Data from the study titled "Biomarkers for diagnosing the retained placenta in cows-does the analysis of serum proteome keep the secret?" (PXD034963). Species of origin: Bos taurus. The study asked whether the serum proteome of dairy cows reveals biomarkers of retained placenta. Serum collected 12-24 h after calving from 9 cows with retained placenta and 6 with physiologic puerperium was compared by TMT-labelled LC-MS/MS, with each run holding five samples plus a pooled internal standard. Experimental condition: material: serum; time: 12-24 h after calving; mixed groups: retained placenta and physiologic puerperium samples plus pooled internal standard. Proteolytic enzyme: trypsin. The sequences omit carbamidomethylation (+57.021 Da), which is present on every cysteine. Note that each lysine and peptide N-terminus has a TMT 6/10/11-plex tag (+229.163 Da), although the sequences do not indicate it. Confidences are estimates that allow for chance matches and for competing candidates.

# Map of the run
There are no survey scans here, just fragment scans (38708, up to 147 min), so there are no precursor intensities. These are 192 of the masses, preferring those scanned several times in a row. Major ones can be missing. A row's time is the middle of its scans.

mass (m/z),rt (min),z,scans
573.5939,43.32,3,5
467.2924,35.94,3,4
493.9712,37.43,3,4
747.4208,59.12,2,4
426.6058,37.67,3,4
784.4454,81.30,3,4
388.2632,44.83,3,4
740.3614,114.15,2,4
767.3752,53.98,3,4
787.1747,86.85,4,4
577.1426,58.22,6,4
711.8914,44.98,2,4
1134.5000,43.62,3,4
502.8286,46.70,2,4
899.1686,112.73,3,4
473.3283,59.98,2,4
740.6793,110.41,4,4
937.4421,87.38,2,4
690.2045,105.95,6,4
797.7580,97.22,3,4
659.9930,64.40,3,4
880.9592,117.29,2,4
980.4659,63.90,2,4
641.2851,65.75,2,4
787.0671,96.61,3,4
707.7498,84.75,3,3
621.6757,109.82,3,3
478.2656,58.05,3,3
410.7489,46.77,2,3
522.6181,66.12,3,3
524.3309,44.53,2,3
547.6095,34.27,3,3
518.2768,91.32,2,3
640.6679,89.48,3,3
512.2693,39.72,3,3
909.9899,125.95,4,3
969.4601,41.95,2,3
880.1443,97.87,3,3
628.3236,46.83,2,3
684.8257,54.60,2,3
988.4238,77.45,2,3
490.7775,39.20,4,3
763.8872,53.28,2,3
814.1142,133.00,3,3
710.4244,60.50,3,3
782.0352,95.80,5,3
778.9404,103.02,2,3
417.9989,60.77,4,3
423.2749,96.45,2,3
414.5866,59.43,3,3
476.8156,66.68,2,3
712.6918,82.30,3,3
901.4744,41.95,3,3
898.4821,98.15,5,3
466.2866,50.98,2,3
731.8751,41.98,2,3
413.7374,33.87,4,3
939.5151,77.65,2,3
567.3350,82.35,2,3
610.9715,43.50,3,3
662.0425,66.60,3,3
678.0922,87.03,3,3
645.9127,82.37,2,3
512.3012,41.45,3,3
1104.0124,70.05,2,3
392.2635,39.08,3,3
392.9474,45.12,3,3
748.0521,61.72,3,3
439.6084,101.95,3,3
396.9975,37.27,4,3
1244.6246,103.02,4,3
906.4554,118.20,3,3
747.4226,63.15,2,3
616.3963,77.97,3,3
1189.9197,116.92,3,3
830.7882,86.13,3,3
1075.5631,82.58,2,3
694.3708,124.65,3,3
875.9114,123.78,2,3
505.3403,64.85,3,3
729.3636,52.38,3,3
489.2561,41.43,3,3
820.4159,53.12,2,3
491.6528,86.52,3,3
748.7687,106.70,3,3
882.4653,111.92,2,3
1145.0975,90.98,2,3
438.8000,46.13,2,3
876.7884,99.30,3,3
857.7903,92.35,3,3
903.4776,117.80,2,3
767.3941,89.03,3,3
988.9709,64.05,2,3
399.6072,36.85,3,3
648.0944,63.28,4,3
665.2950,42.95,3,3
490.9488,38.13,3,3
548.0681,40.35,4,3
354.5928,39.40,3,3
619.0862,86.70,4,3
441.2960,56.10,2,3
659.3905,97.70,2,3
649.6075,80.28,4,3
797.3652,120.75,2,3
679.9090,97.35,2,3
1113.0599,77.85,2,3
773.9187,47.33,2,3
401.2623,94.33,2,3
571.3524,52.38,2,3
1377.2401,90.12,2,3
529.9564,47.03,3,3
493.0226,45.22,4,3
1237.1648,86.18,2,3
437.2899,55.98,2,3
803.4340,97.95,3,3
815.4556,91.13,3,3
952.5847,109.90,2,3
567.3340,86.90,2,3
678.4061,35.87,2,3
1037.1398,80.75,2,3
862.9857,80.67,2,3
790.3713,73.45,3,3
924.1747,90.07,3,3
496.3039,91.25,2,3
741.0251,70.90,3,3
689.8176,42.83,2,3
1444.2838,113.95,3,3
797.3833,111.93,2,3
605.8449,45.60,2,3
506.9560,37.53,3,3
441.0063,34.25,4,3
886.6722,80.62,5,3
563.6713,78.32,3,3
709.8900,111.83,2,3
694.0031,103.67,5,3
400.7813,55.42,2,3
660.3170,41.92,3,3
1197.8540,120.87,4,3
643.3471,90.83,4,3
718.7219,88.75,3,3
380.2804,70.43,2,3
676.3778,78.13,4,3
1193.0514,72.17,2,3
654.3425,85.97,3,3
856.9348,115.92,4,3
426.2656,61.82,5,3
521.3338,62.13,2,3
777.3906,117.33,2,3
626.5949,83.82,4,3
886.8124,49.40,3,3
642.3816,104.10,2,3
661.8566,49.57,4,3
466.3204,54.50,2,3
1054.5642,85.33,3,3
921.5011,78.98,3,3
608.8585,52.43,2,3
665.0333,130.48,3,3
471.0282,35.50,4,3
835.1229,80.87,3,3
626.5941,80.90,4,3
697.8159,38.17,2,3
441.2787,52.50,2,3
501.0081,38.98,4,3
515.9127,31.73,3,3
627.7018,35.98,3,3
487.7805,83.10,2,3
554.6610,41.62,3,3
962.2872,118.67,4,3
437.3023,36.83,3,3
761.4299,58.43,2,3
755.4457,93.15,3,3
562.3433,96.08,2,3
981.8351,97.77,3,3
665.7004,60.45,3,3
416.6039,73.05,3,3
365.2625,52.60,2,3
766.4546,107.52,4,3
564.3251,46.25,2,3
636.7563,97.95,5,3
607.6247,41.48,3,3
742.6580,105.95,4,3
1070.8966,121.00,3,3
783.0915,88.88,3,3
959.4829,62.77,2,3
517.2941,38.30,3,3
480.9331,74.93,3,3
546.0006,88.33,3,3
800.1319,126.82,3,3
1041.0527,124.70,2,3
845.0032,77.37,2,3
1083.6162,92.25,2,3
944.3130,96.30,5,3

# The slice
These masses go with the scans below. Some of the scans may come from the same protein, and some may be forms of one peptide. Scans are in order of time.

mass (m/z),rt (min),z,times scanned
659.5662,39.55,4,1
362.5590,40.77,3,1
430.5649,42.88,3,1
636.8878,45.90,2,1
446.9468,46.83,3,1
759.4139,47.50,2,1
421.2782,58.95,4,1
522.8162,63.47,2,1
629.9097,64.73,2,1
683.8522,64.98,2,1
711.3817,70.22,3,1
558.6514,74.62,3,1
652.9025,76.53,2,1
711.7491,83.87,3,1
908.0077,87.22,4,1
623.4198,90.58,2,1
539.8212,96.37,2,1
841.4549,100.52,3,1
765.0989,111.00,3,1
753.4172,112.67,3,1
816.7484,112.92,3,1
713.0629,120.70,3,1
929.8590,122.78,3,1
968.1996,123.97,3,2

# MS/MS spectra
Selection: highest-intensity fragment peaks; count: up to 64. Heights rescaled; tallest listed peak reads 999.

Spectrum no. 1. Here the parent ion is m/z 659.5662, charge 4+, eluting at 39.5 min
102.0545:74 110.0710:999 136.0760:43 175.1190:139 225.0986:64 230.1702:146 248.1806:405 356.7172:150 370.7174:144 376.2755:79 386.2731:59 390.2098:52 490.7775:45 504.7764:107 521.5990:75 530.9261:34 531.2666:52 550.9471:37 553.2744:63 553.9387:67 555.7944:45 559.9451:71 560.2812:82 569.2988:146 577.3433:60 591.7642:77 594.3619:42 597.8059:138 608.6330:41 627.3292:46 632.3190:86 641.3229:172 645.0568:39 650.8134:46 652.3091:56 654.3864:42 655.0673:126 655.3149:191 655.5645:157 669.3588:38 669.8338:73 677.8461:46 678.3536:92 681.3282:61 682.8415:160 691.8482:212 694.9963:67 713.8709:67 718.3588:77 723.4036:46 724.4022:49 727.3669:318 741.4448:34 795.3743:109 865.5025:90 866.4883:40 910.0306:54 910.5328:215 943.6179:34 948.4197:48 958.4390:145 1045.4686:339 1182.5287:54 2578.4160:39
Interpreted peaks: 102.0545: imm. E; 110.0710: imm. H; 136.0760: imm. Y; 175.1190: y(1); 225.0986: HS internal; 230.1702: intact tag; 370.7174: b(5)^2; 386.2731: b(1); 390.2098: y(3); 504.7764: b(8)^2; 530.9261: b(14)^3; 553.2744: y(4); 559.9451: b(15)^3; 560.2812: b(15)^3 iso1; 569.2988: b(9)^2; 591.7642: y(9)^2; 594.3619: b(4)-NH3; 597.8059: b(10)^2; 632.3190: b(11)-H2O^2; 641.3229: b(11)^2; 652.3091: b(17)^3; 655.0673: prec-H2O^4; 655.3149: prec-NH3^4; 655.5645: prec-NH3^4 iso1; 681.3282: y(5); 682.8415: b(12)-H2O^2; 691.8482: b(12)^2; 694.9963: b(18)^3; 718.3588: b(13)-H2O^2; 723.4036: b(5)-NH3; 727.3669: b(13)^2; 795.3743: y(6); 948.4197: y(17)^2; 958.4390: y(7); 1045.4686: y(8); 1182.5287: y(9)
Top candidate: RPGAEPGNEGSTAHSYNQYSQR
Probability: 99%
From: Fibronectin (FN1, P07589)

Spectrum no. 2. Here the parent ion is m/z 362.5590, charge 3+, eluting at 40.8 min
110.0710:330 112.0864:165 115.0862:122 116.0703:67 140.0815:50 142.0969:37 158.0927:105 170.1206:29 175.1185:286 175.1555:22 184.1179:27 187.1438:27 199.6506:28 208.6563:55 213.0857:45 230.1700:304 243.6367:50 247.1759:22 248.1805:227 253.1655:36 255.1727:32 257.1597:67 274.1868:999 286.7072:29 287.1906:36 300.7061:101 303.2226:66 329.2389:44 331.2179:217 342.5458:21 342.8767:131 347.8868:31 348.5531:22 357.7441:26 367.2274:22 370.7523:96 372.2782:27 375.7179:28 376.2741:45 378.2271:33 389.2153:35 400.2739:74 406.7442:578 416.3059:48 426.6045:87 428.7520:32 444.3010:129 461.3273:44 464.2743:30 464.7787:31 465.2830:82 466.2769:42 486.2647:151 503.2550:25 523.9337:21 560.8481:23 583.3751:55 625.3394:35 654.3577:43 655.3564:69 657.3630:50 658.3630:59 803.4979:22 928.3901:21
Interpreted peaks: 112.0864: imm. R-NH3; 158.0927: y(1)-NH3; 175.1185: y(1); 213.0857: PD internal; 230.1700: intact tag; 243.6367: y(4)^2; 257.1597: y(2)-NH3; 274.1868: y(2); 300.7061: b(3)^2; 303.2226: a(1); 331.2179: b(1); 378.2271: y(6)^2; 389.2153: y(3); 406.7442: b(5)^2; 416.3059: a(2); 444.3010: b(2); 486.2647: y(4); 583.3751: b(3)-NH3; 625.3394: y(5)-NH3
Top candidate: TIRPDVR
Probability: 99%
From: Fibronectin (FN1, P07589)

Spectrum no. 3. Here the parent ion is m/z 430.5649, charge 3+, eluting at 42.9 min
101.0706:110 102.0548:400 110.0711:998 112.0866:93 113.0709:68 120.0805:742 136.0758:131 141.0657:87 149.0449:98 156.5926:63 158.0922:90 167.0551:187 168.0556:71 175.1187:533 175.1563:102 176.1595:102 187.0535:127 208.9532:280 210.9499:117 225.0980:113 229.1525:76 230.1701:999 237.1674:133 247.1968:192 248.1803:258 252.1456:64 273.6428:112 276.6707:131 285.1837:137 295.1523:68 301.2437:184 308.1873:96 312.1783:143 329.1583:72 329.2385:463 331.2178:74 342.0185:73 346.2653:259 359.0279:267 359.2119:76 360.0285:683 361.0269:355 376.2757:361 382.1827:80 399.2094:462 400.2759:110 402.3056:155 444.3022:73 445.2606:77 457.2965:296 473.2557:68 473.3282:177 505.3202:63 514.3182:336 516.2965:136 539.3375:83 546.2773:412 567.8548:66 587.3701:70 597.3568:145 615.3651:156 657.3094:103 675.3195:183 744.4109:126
Interpreted peaks: 101.0706: imm. Q; 102.0548: imm. E; 110.0711: imm. H; 112.0866: imm. R-NH3; 120.0805: imm. F; 156.5926: y(2)^2; 158.0922: y(1)-NH3; 175.1187: y(1); 225.0980: SH internal; 230.1701: intact tag; 273.6428: y(4)^2; 295.1523: y(2)-NH3; 301.2437: a(1); 312.1783: y(2); 329.1583: y(5)-H2O^2; 329.2385: b(1); 382.1827: y(3)-NH3; 399.2094: y(3); 457.2965: b(2); 514.3182: b(3); 546.2773: y(4); 587.3701: a(4); 597.3568: b(4)-H2O; 615.3651: b(4); 657.3094: y(5)-H2O; 675.3195: y(5); 744.4109: b(5)
Top candidate: VQGTEFSHR
Probability: 99%
From: Apolipoprotein B (APOB, E1BNR0)

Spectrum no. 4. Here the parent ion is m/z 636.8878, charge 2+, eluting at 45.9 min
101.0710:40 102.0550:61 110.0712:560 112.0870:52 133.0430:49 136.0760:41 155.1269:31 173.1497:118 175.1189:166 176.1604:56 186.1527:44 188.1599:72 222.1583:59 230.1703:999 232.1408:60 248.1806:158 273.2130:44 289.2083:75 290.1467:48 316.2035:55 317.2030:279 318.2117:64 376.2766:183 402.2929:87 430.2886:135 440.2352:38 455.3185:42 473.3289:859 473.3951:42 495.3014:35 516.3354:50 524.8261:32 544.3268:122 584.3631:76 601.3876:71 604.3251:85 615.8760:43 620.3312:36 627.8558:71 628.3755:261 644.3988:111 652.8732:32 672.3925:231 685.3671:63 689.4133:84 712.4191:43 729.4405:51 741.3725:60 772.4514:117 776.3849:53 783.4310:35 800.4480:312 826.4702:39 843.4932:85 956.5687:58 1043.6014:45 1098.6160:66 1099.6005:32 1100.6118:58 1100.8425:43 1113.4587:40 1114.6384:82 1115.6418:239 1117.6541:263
Interpreted peaks: 101.0710: imm. Q; 230.1703: intact tag; 289.2083: a(1); 317.2030: b(1); 376.2766: y(1); 402.2929: a(2); 430.2886: b(2); 455.3185: y(2)-H2O; 473.3289: y(2); 516.3354: a(3); 544.3268: b(3); 584.3631: y(3)-NH3; 601.3876: y(3); 628.3755: prec-NH3^2; 644.3988: a(4); 672.3925: b(4); 712.4191: y(4)-NH3; 729.4405: y(4); 772.4514: a(5); 783.4310: b(5)-NH3; 800.4480: b(5); 826.4702: y(5)-NH3; 843.4932: y(5); 956.5687: y(6)
Top candidate: SLNQQPK
Probability: 99%
From: Apolipoprotein B (APOB, E1BNR0)

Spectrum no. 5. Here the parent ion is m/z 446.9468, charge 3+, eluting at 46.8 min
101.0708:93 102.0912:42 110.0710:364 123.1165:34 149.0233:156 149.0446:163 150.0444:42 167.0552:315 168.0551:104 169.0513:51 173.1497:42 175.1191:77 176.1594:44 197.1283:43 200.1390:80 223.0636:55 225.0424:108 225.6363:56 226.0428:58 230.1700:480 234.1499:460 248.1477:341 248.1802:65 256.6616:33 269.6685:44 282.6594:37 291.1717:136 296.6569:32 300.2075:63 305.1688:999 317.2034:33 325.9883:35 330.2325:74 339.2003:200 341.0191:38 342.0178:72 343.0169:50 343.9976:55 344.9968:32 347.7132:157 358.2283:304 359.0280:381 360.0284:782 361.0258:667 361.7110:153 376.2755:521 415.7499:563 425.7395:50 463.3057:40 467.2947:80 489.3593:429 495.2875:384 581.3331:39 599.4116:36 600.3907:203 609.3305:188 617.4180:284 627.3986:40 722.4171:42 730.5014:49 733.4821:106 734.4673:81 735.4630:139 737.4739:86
Interpreted peaks: 101.0708: imm. Q; 110.0710: imm. H; 230.1700: intact tag; 248.1477: b(2)^2; 296.6569: b(3)-NH3^2; 305.1688: b(3)^2; 330.2325: a(1); 358.2283: b(1); 361.7110: b(4)^2; 376.2755: y(1); 425.7395: b(5)^2; 467.2947: a(2); 489.3593: y(2); 495.2875: b(2); 581.3331: a(3); 599.4116: y(3)-H2O; 600.3907: y(3)-NH3; 609.3305: b(3); 617.4180: y(3); 722.4171: b(4); 730.5014: y(4)
Top candidate: QHNIQLK
Probability: 99%
From: Sushi domain-containing protein (LOC519737, A0A3Q1LSC6)

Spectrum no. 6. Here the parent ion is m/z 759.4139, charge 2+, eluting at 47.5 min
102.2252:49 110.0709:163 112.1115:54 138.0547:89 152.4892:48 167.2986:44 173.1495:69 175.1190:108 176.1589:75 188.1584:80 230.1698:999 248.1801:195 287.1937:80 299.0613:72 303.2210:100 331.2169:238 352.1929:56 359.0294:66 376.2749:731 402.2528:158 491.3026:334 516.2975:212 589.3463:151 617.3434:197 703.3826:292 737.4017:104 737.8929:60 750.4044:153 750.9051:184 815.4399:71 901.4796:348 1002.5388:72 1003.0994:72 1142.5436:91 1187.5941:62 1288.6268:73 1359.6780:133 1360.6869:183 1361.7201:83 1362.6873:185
Interpreted peaks: 230.1698: intact tag; 303.2210: a(1); 331.2169: b(1); 376.2749: y(1); 402.2528: b(2); 491.3026: y(2); 516.2975: b(3); 589.3463: a(4); 617.3434: b(4); 703.3826: y(4); 750.4044: prec-H2O^2; 750.9051: prec-NH3^2; 815.4399: b(6); 901.4796: y(6); 1002.5388: y(7); 1142.5436: b(9); 1187.5941: y(9)
Top candidate: TANTPTPDDK
Probability: 99%
From: Carboxypeptidase N catalytic chain (CPN1, Q2KJ83)

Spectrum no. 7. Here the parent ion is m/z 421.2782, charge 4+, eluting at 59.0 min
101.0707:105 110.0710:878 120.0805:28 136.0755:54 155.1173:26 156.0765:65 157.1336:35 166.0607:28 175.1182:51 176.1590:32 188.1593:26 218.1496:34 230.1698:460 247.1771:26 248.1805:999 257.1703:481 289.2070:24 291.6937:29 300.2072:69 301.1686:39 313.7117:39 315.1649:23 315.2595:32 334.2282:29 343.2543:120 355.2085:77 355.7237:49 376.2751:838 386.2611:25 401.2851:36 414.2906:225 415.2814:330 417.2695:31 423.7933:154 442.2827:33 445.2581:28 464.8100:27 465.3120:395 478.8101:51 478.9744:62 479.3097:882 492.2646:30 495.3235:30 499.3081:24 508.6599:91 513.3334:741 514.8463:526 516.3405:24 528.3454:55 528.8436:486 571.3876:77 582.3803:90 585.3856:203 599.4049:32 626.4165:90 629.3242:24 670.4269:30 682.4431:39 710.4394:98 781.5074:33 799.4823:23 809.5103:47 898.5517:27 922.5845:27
Interpreted peaks: none made
Top candidate: unidentified

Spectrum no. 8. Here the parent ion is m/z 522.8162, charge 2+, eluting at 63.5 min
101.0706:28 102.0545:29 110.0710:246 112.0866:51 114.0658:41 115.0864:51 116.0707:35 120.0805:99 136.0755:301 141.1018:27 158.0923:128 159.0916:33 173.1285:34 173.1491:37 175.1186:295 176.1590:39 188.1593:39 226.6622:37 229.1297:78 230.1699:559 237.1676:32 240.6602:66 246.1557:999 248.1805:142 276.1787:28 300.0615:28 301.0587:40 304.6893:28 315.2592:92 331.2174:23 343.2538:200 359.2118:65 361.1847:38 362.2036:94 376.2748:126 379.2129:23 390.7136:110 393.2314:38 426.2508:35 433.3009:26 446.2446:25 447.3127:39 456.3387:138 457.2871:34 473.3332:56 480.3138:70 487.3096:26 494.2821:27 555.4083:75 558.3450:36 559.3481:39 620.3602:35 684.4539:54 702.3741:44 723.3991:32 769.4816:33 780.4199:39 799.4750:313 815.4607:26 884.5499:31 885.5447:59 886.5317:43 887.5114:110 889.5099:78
Interpreted peaks: 102.0545: imm. E; 112.0866: imm. R-NH3; 158.0923: y(1)-NH3; 175.1186: y(1); 229.1297: y(2)-NH3; 230.1699: intact tag; 246.1557: y(2); 315.2592: a(1); 343.2538: b(1); 361.1847: y(3); 456.3387: b(2); 555.4083: b(3); 684.4539: b(4); 702.3741: y(6); 799.4750: b(5)
Top candidate: LLVEDAR
Probability: 99%
From: Apolipoprotein B (APOB, E1BNR0)

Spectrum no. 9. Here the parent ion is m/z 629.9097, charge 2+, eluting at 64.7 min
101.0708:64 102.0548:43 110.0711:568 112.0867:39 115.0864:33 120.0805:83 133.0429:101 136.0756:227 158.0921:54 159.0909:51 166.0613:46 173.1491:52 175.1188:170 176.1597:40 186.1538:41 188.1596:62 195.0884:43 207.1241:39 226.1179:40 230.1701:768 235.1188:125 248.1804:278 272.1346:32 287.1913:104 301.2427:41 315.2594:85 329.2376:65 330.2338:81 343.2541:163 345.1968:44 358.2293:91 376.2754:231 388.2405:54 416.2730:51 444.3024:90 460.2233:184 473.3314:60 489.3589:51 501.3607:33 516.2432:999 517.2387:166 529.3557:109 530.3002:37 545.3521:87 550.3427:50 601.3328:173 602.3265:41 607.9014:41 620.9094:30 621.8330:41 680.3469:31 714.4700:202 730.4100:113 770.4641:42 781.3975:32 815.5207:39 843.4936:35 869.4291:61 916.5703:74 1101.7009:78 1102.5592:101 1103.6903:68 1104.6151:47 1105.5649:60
Interpreted peaks: 101.0708: imm. Q; 230.1701: intact tag; 315.2594: a(1); 343.2541: b(1); 376.2754: y(1); 444.3024: b(2); 489.3589: y(2); 545.3521: b(3); 620.9094: prec-H2O^2; 714.4700: y(4); 770.4641: b(5); 815.5207: y(5); 916.5703: y(6)
Top candidate: LTTPQIK
Probability: 99%
From: Apolipoprotein B (APOB, E1BNR0)

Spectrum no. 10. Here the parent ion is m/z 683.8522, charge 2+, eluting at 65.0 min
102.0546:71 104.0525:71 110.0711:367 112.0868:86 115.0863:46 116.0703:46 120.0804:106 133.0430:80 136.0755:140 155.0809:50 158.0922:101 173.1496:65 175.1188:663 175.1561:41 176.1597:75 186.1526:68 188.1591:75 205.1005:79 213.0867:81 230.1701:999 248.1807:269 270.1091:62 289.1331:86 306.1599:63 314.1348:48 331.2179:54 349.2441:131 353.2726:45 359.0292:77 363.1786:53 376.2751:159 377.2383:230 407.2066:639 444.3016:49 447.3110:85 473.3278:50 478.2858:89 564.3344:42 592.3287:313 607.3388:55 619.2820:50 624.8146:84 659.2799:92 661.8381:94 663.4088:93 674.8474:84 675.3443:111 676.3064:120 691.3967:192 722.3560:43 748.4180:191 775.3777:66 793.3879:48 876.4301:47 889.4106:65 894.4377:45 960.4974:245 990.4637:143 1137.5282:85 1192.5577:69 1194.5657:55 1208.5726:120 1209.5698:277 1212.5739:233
Interpreted peaks: 104.0525: imm. M; 112.0868: imm. R-NH3; 120.0804: imm. F; 155.0809: GP internal; 158.0922: y(1)-NH3; 175.1188: y(1); 213.0867: PD internal; 230.1701: intact tag; 270.1091: GPD internal; 289.1331: y(2)-NH3; 306.1599: y(2); 314.1348: PDT internal; 349.2441: a(1); 377.2383: b(1); 407.2066: y(3); 478.2858: b(2); 564.3344: a(3); 592.3287: b(3); 619.2820: y(5); 659.2799: y(6)-NH3; 674.8474: prec-H2O^2; 675.3443: prec-NH3^2; 676.3064: y(6); 691.3967: b(4); 748.4180: b(5); 775.3777: y(7); 889.4106: y(8); 960.4974: b(7); 990.4637: y(9)
Top candidate: FTNVGPDTMR
Probability: 99%
From: Fibronectin (FN1, P07589)

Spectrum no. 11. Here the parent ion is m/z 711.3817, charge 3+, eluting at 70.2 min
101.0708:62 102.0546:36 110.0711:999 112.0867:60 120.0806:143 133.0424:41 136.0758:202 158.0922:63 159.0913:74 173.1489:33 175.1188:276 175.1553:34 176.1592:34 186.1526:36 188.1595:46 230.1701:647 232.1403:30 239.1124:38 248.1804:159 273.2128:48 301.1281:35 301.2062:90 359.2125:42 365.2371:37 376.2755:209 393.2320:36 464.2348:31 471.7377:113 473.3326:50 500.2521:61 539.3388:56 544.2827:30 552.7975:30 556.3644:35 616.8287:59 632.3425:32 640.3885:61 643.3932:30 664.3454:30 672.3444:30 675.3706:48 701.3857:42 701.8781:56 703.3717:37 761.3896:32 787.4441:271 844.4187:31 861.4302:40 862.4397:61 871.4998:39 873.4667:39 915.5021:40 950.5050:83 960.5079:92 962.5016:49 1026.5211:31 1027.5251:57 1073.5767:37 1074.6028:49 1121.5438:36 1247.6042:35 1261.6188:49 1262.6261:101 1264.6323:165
Interpreted peaks: 101.0708: imm. Q; 102.0546: imm. E; 110.0711: imm. H; 120.0806: imm. F; 136.0758: imm. Y; 230.1701: intact tag; 359.2125: b(1); 376.2755: y(1); 539.3388: y(2); 544.2827: b(7)^2; 640.3885: y(3); 672.3444: b(9)^2; 787.4441: b(5); 915.5021: y(5); 950.5050: b(6)
Top candidate: EIISDYHQQFTYK as its M+2 isotope
Probability: 99%
From: Apolipoprotein B (APOB, E1BNR0)

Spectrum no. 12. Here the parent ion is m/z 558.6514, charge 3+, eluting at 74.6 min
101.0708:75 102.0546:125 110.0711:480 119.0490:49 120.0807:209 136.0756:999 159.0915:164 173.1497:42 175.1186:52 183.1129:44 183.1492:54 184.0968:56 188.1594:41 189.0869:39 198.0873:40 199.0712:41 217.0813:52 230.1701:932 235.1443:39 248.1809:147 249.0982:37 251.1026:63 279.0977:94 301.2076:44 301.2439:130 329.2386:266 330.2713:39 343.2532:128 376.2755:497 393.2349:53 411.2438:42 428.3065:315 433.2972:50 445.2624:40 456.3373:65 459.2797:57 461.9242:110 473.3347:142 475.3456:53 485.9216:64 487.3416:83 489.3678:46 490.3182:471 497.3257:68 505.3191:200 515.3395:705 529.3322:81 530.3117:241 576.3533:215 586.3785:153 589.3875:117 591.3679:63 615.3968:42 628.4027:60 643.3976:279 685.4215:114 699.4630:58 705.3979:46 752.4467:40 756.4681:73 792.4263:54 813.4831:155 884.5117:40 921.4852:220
Interpreted peaks: 136.0756: imm. Y; 230.1701: intact tag; 301.2076: b(1); 376.2755: y(1); 459.2797: b(3); 490.3182: y(2); 530.3117: b(4); 589.3875: y(3); 643.3976: b(5); 752.4467: y(4); 921.4852: b(7)
Top candidate: ATGALYDYVNK as its M+1 isotope
Probability: 99%
From: Apolipoprotein B (APOB, E1BNR0)

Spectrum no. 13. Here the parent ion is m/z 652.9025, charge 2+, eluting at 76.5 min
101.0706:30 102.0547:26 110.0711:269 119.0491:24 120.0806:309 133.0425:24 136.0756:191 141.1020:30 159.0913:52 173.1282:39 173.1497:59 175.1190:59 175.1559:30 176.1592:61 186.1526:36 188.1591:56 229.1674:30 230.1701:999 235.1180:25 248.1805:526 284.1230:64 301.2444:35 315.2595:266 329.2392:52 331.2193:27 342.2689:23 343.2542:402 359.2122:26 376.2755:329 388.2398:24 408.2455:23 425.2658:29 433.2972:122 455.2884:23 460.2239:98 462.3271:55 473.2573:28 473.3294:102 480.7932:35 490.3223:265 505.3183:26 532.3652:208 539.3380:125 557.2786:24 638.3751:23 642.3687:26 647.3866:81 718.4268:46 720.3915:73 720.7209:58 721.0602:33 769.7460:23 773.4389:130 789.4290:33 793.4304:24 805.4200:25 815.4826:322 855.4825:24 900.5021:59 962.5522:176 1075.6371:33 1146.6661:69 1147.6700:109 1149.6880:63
Interpreted peaks: 120.0806: imm. F; 230.1701: intact tag; 284.1230: PAD internal; 315.2595: a(1); 343.2542: b(1); 376.2755: y(1); 408.2455: y(6)^2; 433.2972: y(2); 462.3271: a(2); 490.3223: b(2); 532.3652: y(3); 647.3866: y(4); 718.4268: y(5); 773.4389: b(5); 815.4826: y(6); 962.5522: y(7)
Top candidate: IFPADVGK
Probability: 99%
From: Sushi domain-containing protein (LOC519737, A0A3Q1LSC6)

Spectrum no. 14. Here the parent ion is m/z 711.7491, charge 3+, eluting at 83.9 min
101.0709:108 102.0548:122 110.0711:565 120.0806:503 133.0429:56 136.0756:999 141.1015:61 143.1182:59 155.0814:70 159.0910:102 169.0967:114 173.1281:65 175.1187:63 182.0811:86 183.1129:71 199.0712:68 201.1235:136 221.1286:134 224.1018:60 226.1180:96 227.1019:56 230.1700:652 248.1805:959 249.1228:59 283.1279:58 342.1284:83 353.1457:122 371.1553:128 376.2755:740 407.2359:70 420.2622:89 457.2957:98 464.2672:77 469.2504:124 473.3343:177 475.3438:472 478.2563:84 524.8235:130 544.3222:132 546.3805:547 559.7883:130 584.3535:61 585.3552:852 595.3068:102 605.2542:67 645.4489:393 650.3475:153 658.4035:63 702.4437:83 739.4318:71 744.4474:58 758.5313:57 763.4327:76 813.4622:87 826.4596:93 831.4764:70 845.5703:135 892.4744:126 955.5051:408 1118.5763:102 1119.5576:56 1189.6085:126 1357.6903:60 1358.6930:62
Interpreted peaks: 101.0709: imm. Q; 102.0548: imm. E; 136.0756: imm. Y; 155.0814: PG internal; 173.1281: SL-CO internal; 183.1129: SL-H2O internal; 201.1235: SL internal; 226.1180: QP internal; 230.1700: intact tag; 371.1553: PGSE internal; 376.2755: y(1); 457.2957: b(2); 475.3438: y(2); 546.3805: y(3); 585.3552: b(3); 605.2542: PGSEYA internal; 645.4489: y(4); 739.4318: b(5); 758.5313: y(5); 826.4596: b(6); 845.5703: y(6); 955.5051: b(7); 1118.5763: b(8); 1189.6085: b(9); 1357.6903: b(11)-H2O; 1358.6930: b(11)-NH3
Top candidate: NLQPGSEYAVSLVAVK
Probability: 99%
From: Fibronectin (FN1, P07589)

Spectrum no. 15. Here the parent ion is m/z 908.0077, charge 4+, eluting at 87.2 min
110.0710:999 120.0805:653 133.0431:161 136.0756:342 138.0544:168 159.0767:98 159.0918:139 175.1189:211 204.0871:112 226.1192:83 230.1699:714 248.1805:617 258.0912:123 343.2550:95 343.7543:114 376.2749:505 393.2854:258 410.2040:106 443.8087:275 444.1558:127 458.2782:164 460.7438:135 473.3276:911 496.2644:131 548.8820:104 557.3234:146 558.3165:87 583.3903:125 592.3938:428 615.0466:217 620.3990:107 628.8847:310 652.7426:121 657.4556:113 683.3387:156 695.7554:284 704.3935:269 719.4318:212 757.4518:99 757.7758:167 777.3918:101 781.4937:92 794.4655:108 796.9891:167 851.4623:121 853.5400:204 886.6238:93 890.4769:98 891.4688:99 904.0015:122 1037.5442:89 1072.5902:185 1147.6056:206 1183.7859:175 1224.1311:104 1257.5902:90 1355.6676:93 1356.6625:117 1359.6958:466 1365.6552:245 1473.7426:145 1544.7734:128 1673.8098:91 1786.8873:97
Interpreted peaks: 110.0710: imm. H; 159.0767: TG internal; 159.0918: imm. W; 175.1189: y(1); 230.1699: intact tag; 343.7543: b(2)^2; 393.2854: b(3)^2; 410.2040: PPTN internal; 443.8087: b(4)^2; 548.8820: b(6)^2; 583.3903: b(7)-H2O^2; 592.3938: b(7)^2; 615.0466: b(13)^3; 652.7426: b(14)^3; 695.7554: b(15)^3; 719.4318: b(16)^3; 757.4518: b(17)^3; 777.3918: y(6); 796.9891: b(11)^2; 853.5400: b(12)^2; 886.6238: b(4); 890.4769: y(7); 1147.6056: y(10); 1183.7859: b(7); 1359.6958: y(12); 1473.7426: y(13); 1544.7734: y(14); 1673.8098: y(15); 1786.8873: y(16)
Top candidate: KVVTPLSPPTNLHLEANPDTGVLTVSWER
Probability: 99%
From: Fibronectin (FN1, P07589)

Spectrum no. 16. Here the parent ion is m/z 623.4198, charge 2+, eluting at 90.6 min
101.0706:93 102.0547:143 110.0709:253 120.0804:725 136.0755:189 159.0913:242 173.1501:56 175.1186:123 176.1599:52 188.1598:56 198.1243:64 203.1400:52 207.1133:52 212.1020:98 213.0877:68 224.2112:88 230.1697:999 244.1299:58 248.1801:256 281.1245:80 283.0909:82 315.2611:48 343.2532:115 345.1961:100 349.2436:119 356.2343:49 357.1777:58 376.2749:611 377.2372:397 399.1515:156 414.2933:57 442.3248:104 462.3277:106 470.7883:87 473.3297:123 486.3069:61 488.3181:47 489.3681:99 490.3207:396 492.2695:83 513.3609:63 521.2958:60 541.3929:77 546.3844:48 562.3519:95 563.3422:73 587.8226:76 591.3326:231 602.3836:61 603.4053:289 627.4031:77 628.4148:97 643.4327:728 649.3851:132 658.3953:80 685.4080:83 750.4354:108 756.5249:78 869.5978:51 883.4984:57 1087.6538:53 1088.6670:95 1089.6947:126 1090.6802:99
Interpreted peaks: 120.0804: imm. F; 230.1697: intact tag; 349.2436: a(1); 376.2749: y(1); 377.2372: b(1); 462.3277: a(2); 490.3207: b(2); 546.3844: y(3); 603.4053: b(3); 643.4327: y(4); 756.5249: y(5); 869.5978: y(6)
Top candidate: FIIPGLK
Probability: 99%
From: Apolipoprotein B (APOB, E1BNR0)

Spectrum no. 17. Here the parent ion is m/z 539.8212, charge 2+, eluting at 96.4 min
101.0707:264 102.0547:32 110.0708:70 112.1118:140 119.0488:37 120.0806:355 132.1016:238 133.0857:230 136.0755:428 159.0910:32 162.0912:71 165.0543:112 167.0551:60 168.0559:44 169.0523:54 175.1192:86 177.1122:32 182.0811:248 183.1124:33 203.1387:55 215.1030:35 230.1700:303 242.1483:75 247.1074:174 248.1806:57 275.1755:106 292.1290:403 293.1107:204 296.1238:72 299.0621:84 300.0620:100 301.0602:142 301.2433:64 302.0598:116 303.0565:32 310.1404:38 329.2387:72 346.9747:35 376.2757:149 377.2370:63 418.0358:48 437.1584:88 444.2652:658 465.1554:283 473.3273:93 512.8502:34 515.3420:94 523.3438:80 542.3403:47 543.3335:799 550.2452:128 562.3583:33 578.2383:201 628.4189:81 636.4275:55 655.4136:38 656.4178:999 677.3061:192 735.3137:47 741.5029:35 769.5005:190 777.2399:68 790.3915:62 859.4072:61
Interpreted peaks: 101.0707: imm. Q; 136.0755: imm. Y; 182.0811: y(1); 215.1030: DV internal; 230.1700: intact tag; 242.1483: IQ internal; 292.1290: y(2)-H2O; 293.1107: y(2)-NH3; 301.2433: a(1); 310.1404: y(2); 329.2387: b(1); 444.2652: b(2); 515.3420: a(3); 543.3335: b(3); 628.4189: a(4); 656.4178: b(4); 741.5029: a(5); 769.5005: b(5)
Top candidate: VDVLIQY
Probability: 98%
From: Apolipoprotein B (APOB, E1BNR0)

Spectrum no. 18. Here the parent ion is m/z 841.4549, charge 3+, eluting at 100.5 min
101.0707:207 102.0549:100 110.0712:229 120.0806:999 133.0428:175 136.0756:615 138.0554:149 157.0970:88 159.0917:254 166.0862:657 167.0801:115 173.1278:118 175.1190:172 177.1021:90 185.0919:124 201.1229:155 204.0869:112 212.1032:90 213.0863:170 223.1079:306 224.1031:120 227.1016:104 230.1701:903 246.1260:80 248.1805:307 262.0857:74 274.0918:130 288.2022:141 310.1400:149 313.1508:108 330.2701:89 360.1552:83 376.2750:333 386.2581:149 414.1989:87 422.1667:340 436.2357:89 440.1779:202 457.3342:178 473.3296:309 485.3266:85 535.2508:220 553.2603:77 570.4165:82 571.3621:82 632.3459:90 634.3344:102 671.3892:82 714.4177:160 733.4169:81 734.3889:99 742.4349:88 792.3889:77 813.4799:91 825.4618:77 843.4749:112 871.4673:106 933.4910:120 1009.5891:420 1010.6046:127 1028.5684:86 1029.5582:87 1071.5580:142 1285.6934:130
Interpreted peaks: 101.0707: imm. Q; 102.0549: imm. E; 120.0806: imm. F; 136.0756: imm. Y; 175.1190: y(1); 230.1701: intact tag; 288.2022: y(2); 360.1552: PDF internal; 671.3892: b(4); 714.4177: y(6); 742.4349: b(5); 813.4799: y(7); 825.4618: b(6)-H2O; 843.4749: b(6); 1285.6934: y(11)
Top candidate: ALQEATYQTPDFIVPLTDLR as its M+2 isotope
Probability: 60%
Other possibilities: ALQEATYQ[Deamidated]TPDFIVPLTDLR as its M+1 isotope [15%]
From: Apolipoprotein B (APOB, E1BNR0), if the peptide is right

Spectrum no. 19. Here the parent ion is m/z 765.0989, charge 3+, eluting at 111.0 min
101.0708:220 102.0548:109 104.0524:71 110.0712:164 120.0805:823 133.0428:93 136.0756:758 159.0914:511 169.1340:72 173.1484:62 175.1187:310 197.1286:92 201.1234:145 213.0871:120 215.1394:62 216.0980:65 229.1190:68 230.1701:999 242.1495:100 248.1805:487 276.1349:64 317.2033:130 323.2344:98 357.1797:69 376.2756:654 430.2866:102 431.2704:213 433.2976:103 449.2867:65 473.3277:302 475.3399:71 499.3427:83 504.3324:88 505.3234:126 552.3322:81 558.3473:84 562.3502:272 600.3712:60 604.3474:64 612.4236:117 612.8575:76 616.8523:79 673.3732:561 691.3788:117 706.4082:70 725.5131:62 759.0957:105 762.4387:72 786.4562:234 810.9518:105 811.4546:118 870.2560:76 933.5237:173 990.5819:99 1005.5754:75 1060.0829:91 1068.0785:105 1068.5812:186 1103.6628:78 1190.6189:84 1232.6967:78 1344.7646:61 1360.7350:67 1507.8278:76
Interpreted peaks: 101.0708: imm. Q; 102.0548: imm. E; 120.0805: imm. F; 175.1187: y(1); 230.1701: intact tag; 317.2033: b(1); 323.2344: y(3)^2; 430.2866: b(2); 431.2704: y(5)^2; 552.3322: y(7)^2; 558.3473: b(3); 616.8523: y(8)^2; 673.3732: b(4); 759.0957: prec-H2O^3; 786.4562: b(5); 810.9518: y(11)^2; 811.4546: y(11)^2 iso1; 933.5237: b(6); 990.5819: y(6); 1060.0829: b(14)^2; 1103.6628: y(7); 1190.6189: b(8); 1232.6967: y(8); 1507.8278: y(10)
Top candidate: SLQDIFQEIESELKR
Probability: 99%
From: Apolipoprotein B (APOB, E1BNR0)

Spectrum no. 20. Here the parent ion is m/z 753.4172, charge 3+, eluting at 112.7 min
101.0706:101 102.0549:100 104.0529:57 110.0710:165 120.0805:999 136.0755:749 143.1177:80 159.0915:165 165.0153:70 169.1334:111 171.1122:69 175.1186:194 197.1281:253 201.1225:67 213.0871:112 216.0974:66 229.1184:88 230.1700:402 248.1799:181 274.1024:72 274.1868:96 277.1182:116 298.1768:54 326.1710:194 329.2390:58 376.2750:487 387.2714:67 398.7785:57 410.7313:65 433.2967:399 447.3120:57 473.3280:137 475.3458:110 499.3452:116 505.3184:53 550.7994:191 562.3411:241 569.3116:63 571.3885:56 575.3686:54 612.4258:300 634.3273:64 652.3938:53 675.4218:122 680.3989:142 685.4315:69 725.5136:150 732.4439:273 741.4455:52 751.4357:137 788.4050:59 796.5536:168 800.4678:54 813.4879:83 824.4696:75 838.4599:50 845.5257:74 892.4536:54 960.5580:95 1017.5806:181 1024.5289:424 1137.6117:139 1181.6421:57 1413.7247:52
Interpreted peaks: 102.0549: imm. E; 120.0805: imm. F; 230.1700: intact tag; 274.1024: SAD internal; 329.2390: b(1); 376.2750: y(1); 433.2967: y(2); 562.3411: y(3); 675.4218: y(4); 680.3989: b(4); 732.4439: y(5); 751.4357: b(5); 838.4599: b(6); 845.5257: y(6); 1024.5289: b(8); 1137.6117: b(9); 1413.7247: b(11)
Top candidate: VFGFASADLFEIGLEGK
Probability: 99%
From: Apolipoprotein B (APOB, E1BNR0)

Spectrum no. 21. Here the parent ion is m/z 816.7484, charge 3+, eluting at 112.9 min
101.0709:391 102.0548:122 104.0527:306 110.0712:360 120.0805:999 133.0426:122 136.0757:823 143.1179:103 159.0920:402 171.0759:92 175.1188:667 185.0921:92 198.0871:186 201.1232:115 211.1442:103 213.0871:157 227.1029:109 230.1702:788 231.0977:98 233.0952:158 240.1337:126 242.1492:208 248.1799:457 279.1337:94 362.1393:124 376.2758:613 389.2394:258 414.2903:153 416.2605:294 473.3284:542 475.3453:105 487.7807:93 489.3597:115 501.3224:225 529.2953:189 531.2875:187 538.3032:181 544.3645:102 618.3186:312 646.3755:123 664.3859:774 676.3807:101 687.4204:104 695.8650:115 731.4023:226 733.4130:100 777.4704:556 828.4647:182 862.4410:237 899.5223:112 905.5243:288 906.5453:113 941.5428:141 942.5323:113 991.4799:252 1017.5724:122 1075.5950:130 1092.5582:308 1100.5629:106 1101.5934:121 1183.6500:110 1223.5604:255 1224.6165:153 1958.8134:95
Interpreted peaks: 101.0709: imm. Q; 102.0548: imm. E; 104.0527: imm. M; 136.0757: imm. Y; 175.1188: y(1); 201.1232: LS internal; 213.0871: TE-H2O internal; 230.1702: intact tag; 231.0977: TE internal; 233.0952: TM internal; 242.1492: LQ internal; 362.1393: MTE internal; 414.2903: b(2); 416.2605: y(3); 473.3284: a(3); 501.3224: b(3); 531.2875: y(4); 618.3186: y(5); 646.3755: b(4)-H2O; 664.3859: b(4); 731.4023: y(6); 777.4704: b(5); 862.4410: y(7); 905.5243: b(6); 991.4799: y(8); 1075.5950: b(8)-H2O
Top candidate: ALSYLQSTMMTEMLSDLQR as its M+1 isotope
Probability: 99%
From: Apolipoprotein B (APOB, E1BNR0)

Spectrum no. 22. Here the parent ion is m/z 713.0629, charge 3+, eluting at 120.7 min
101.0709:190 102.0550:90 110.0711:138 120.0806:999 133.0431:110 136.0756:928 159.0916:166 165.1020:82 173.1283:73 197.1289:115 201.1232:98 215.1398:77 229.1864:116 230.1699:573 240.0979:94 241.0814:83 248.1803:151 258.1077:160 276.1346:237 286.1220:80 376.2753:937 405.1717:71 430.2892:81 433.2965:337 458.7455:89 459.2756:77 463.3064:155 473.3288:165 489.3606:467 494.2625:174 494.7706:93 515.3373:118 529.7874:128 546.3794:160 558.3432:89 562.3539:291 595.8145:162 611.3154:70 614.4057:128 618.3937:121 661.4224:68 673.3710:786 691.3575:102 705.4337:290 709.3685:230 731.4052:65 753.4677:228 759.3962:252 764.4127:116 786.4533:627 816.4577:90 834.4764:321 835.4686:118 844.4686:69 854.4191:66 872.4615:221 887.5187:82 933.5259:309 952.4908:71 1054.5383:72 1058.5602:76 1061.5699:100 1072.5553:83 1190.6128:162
Compared with scan 19, this peptide measures about 156.11 Da lighter. The peaks in common include that scan's b(2), b(3), b(4), b(5), b(6) and b(8). Moved by the same mass: that scan's y(6) to 834.4764 (y(5) here).
Interpreted peaks: 101.0709: imm. Q; 102.0550: imm. E; 120.0806: imm. F; 230.1699: intact tag; 240.0979: QE-H2O internal; 258.1077: QE internal; 276.1346: FQ internal; 376.2753: y(1); 430.2892: b(2); 489.3606: y(2); 558.3432: b(3); 618.3937: y(3); 673.3710: b(4); 705.4337: y(4); 786.4533: b(5); 816.4577: y(5)-H2O; 834.4764: y(5); 933.5259: b(6); 1061.5699: b(7); 1190.6128: b(8)
Top candidate: SLQDIFQEIESELK
Probability: 99%
From: Apolipoprotein B (APOB, E1BNR0)

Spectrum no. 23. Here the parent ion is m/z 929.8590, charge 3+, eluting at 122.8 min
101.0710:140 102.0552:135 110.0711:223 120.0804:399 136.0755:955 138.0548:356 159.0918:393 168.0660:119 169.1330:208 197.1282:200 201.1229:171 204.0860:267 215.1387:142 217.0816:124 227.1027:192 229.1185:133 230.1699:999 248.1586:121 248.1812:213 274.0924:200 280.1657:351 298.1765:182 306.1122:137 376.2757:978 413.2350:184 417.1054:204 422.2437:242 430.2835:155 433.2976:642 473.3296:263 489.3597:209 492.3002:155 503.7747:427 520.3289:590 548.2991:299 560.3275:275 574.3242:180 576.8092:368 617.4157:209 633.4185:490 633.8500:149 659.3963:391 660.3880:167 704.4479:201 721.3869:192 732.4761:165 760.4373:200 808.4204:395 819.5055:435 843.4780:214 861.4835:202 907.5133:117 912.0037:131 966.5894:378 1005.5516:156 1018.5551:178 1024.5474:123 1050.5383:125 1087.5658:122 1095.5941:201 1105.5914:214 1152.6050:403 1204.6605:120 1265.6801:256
Interpreted peaks: 101.0710: imm. Q; 120.0804: imm. F; 136.0755: imm. Y; 197.1282: IT-H2O internal; 201.1229: VT internal; 215.1387: IT internal; 217.0816: TD internal; 230.1699: intact tag; 376.2757: y(1); 433.2976: y(2); 520.3289: y(3); 560.3275: b(4); 633.4185: y(4); 659.3963: b(5); 732.4761: y(5); 760.4373: b(6); 819.5055: y(6); 843.4780: b(7)-H2O; 861.4835: b(7); 966.5894: y(7); 1005.5516: y(17)-H2O^2; 1024.5474: b(8); 1095.5941: b(9); 1152.6050: b(10); 1265.6801: b(11)
Top candidate: STAAVTTYAGIITDQVFSVLSGK
Probability: 99%
From: Apolipoprotein C-II (APOC2, P19034)

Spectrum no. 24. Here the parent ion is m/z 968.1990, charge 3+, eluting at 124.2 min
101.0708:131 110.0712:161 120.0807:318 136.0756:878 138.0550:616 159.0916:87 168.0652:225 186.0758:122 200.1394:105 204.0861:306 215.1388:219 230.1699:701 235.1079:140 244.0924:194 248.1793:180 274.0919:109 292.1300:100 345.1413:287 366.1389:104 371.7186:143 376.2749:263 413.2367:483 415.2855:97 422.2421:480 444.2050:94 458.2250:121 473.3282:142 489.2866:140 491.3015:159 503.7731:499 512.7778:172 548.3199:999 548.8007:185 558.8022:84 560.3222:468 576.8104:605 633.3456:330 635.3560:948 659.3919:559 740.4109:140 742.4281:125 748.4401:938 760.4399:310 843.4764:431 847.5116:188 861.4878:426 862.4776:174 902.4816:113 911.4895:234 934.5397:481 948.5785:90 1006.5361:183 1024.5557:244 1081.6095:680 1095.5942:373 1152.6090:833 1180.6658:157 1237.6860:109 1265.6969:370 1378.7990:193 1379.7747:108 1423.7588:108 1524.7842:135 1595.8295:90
Against scan 23, this peptide measures about 115.02 Da heavier. Shared peaks include that scan's b(4), b(5), b(6), b(7), b(8), b(9), b(10) and b(11). Shifted by that mass: scan 23's y(1) to 491.3015 (y(2) here), y(2) to 548.3199 (y(3) here), y(3) to 635.3560 (y(4) here), y(4) to 748.4401 (y(5) here), y(5) to 847.5116 (y(6) here).
Interpreted peaks: 101.0708: imm. Q; 120.0807: imm. F; 136.0756: imm. Y; 215.1388: IT internal; 230.1699: intact tag; 235.1079: YA internal; 244.0924: DQ internal; 292.1300: YAG internal; 345.1413: TDQ internal; 415.2855: GK internal; 458.2250: ITDQ internal; 489.2866: b(3); 491.3015: y(2); 548.3199: y(3); 560.3222: b(4); 635.3560: y(4); 659.3919: b(5); 742.4281: b(6)-H2O; 748.4401: y(5); 760.4399: b(6); 843.4764: b(7)-H2O; 847.5116: y(6); 861.4878: b(7); 934.5397: y(7); 1006.5361: b(8)-H2O; 1024.5557: b(8); 1081.6095: y(8); 1095.5942: b(9); 1152.6090: b(10); 1180.6658: y(9); 1265.6969: b(11); 1423.7588: y(11)
Top candidate: STAAVTTYAGIITDQVFSVLSGKD
Probability: 99%
From: Apolipoprotein C-II (APOC2, P19034)

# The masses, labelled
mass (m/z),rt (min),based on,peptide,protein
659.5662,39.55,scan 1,RPGAEPGNEGSTAHSYNQYSQR,FN1
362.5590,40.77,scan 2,TIRPDVR,FN1
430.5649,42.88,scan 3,VQGTEFSHR,APOB
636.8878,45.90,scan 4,SLNQQPK,APOB
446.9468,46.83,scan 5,QHNIQLK,Sushi domain-containing protein (A0A3Q1LSC6)
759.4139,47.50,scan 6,TANTPTPDDK,CPN1
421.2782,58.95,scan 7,unassigned,-
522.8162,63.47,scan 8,LLVEDAR,APOB
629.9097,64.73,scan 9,LTTPQIK,APOB
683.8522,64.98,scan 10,FTNVGPDTMR,FN1
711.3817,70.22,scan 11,EIISDYHQQFTYK as its M+2 isotope,APOB
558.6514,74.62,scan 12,ATGALYDYVNK as its M+1 isotope,APOB
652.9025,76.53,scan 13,IFPADVGK,Sushi domain-containing protein (A0A3Q1LSC6)
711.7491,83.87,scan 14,NLQPGSEYAVSLVAVK,FN1
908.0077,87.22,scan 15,KVVTPLSPPTNLHLEANPDTGVLTVSWER,FN1
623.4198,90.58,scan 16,FIIPGLK,APOB
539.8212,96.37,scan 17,VDVLIQY,APOB
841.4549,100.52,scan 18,ALQEATYQTPDFIVPLTDLR as its M+2 isotope (uncertain),"APOB, if the peptide is right"
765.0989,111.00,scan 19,SLQDIFQEIESELKR,APOB
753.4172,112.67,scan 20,VFGFASADLFEIGLEGK,APOB
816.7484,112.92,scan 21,ALSYLQSTMMTEMLSDLQR as its M+1 isotope,APOB
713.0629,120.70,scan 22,SLQDIFQEIESELK,APOB
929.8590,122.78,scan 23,STAAVTTYAGIITDQVFSVLSGK,APOC2
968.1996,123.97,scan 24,STAAVTTYAGIITDQVFSVLSGKD,APOC2

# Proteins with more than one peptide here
- Scans 1, 2, 10, 14 and 15: 5 peptides of Fibronectin (FN1, P07589). These scans cover residues 1056-1071, 1170-1198, 1367-1376, 1952-1958 and 2427-2448 of its 2478 residues.
- Scans 3, 4, 8, 9, 11, 12, 16, 17, 19, 20, 21 and 22: 12 peptides of Apolipoprotein B (APOB, E1BNR0). These scans cover residues 676-692, 1856-1864, 2459-2465, 3133-3139, 3229-3235, 3722-3728, 3786-3792, 4070-4080, 4285-4318 and 4488-4500 of its 4567 residues. Scan 18 may belong here too.
- Scans 5 and 13: 2 peptides of Sushi domain-containing protein (LOC519737, A0A3Q1LSC6). These scans cover residues 51-58 and 225-231 of its 278 residues.
- Scans 23 and 24: 2 peptides of Apolipoprotein C-II (APOC2, P19034). These scans cover residues 78-101 of its 101 residues.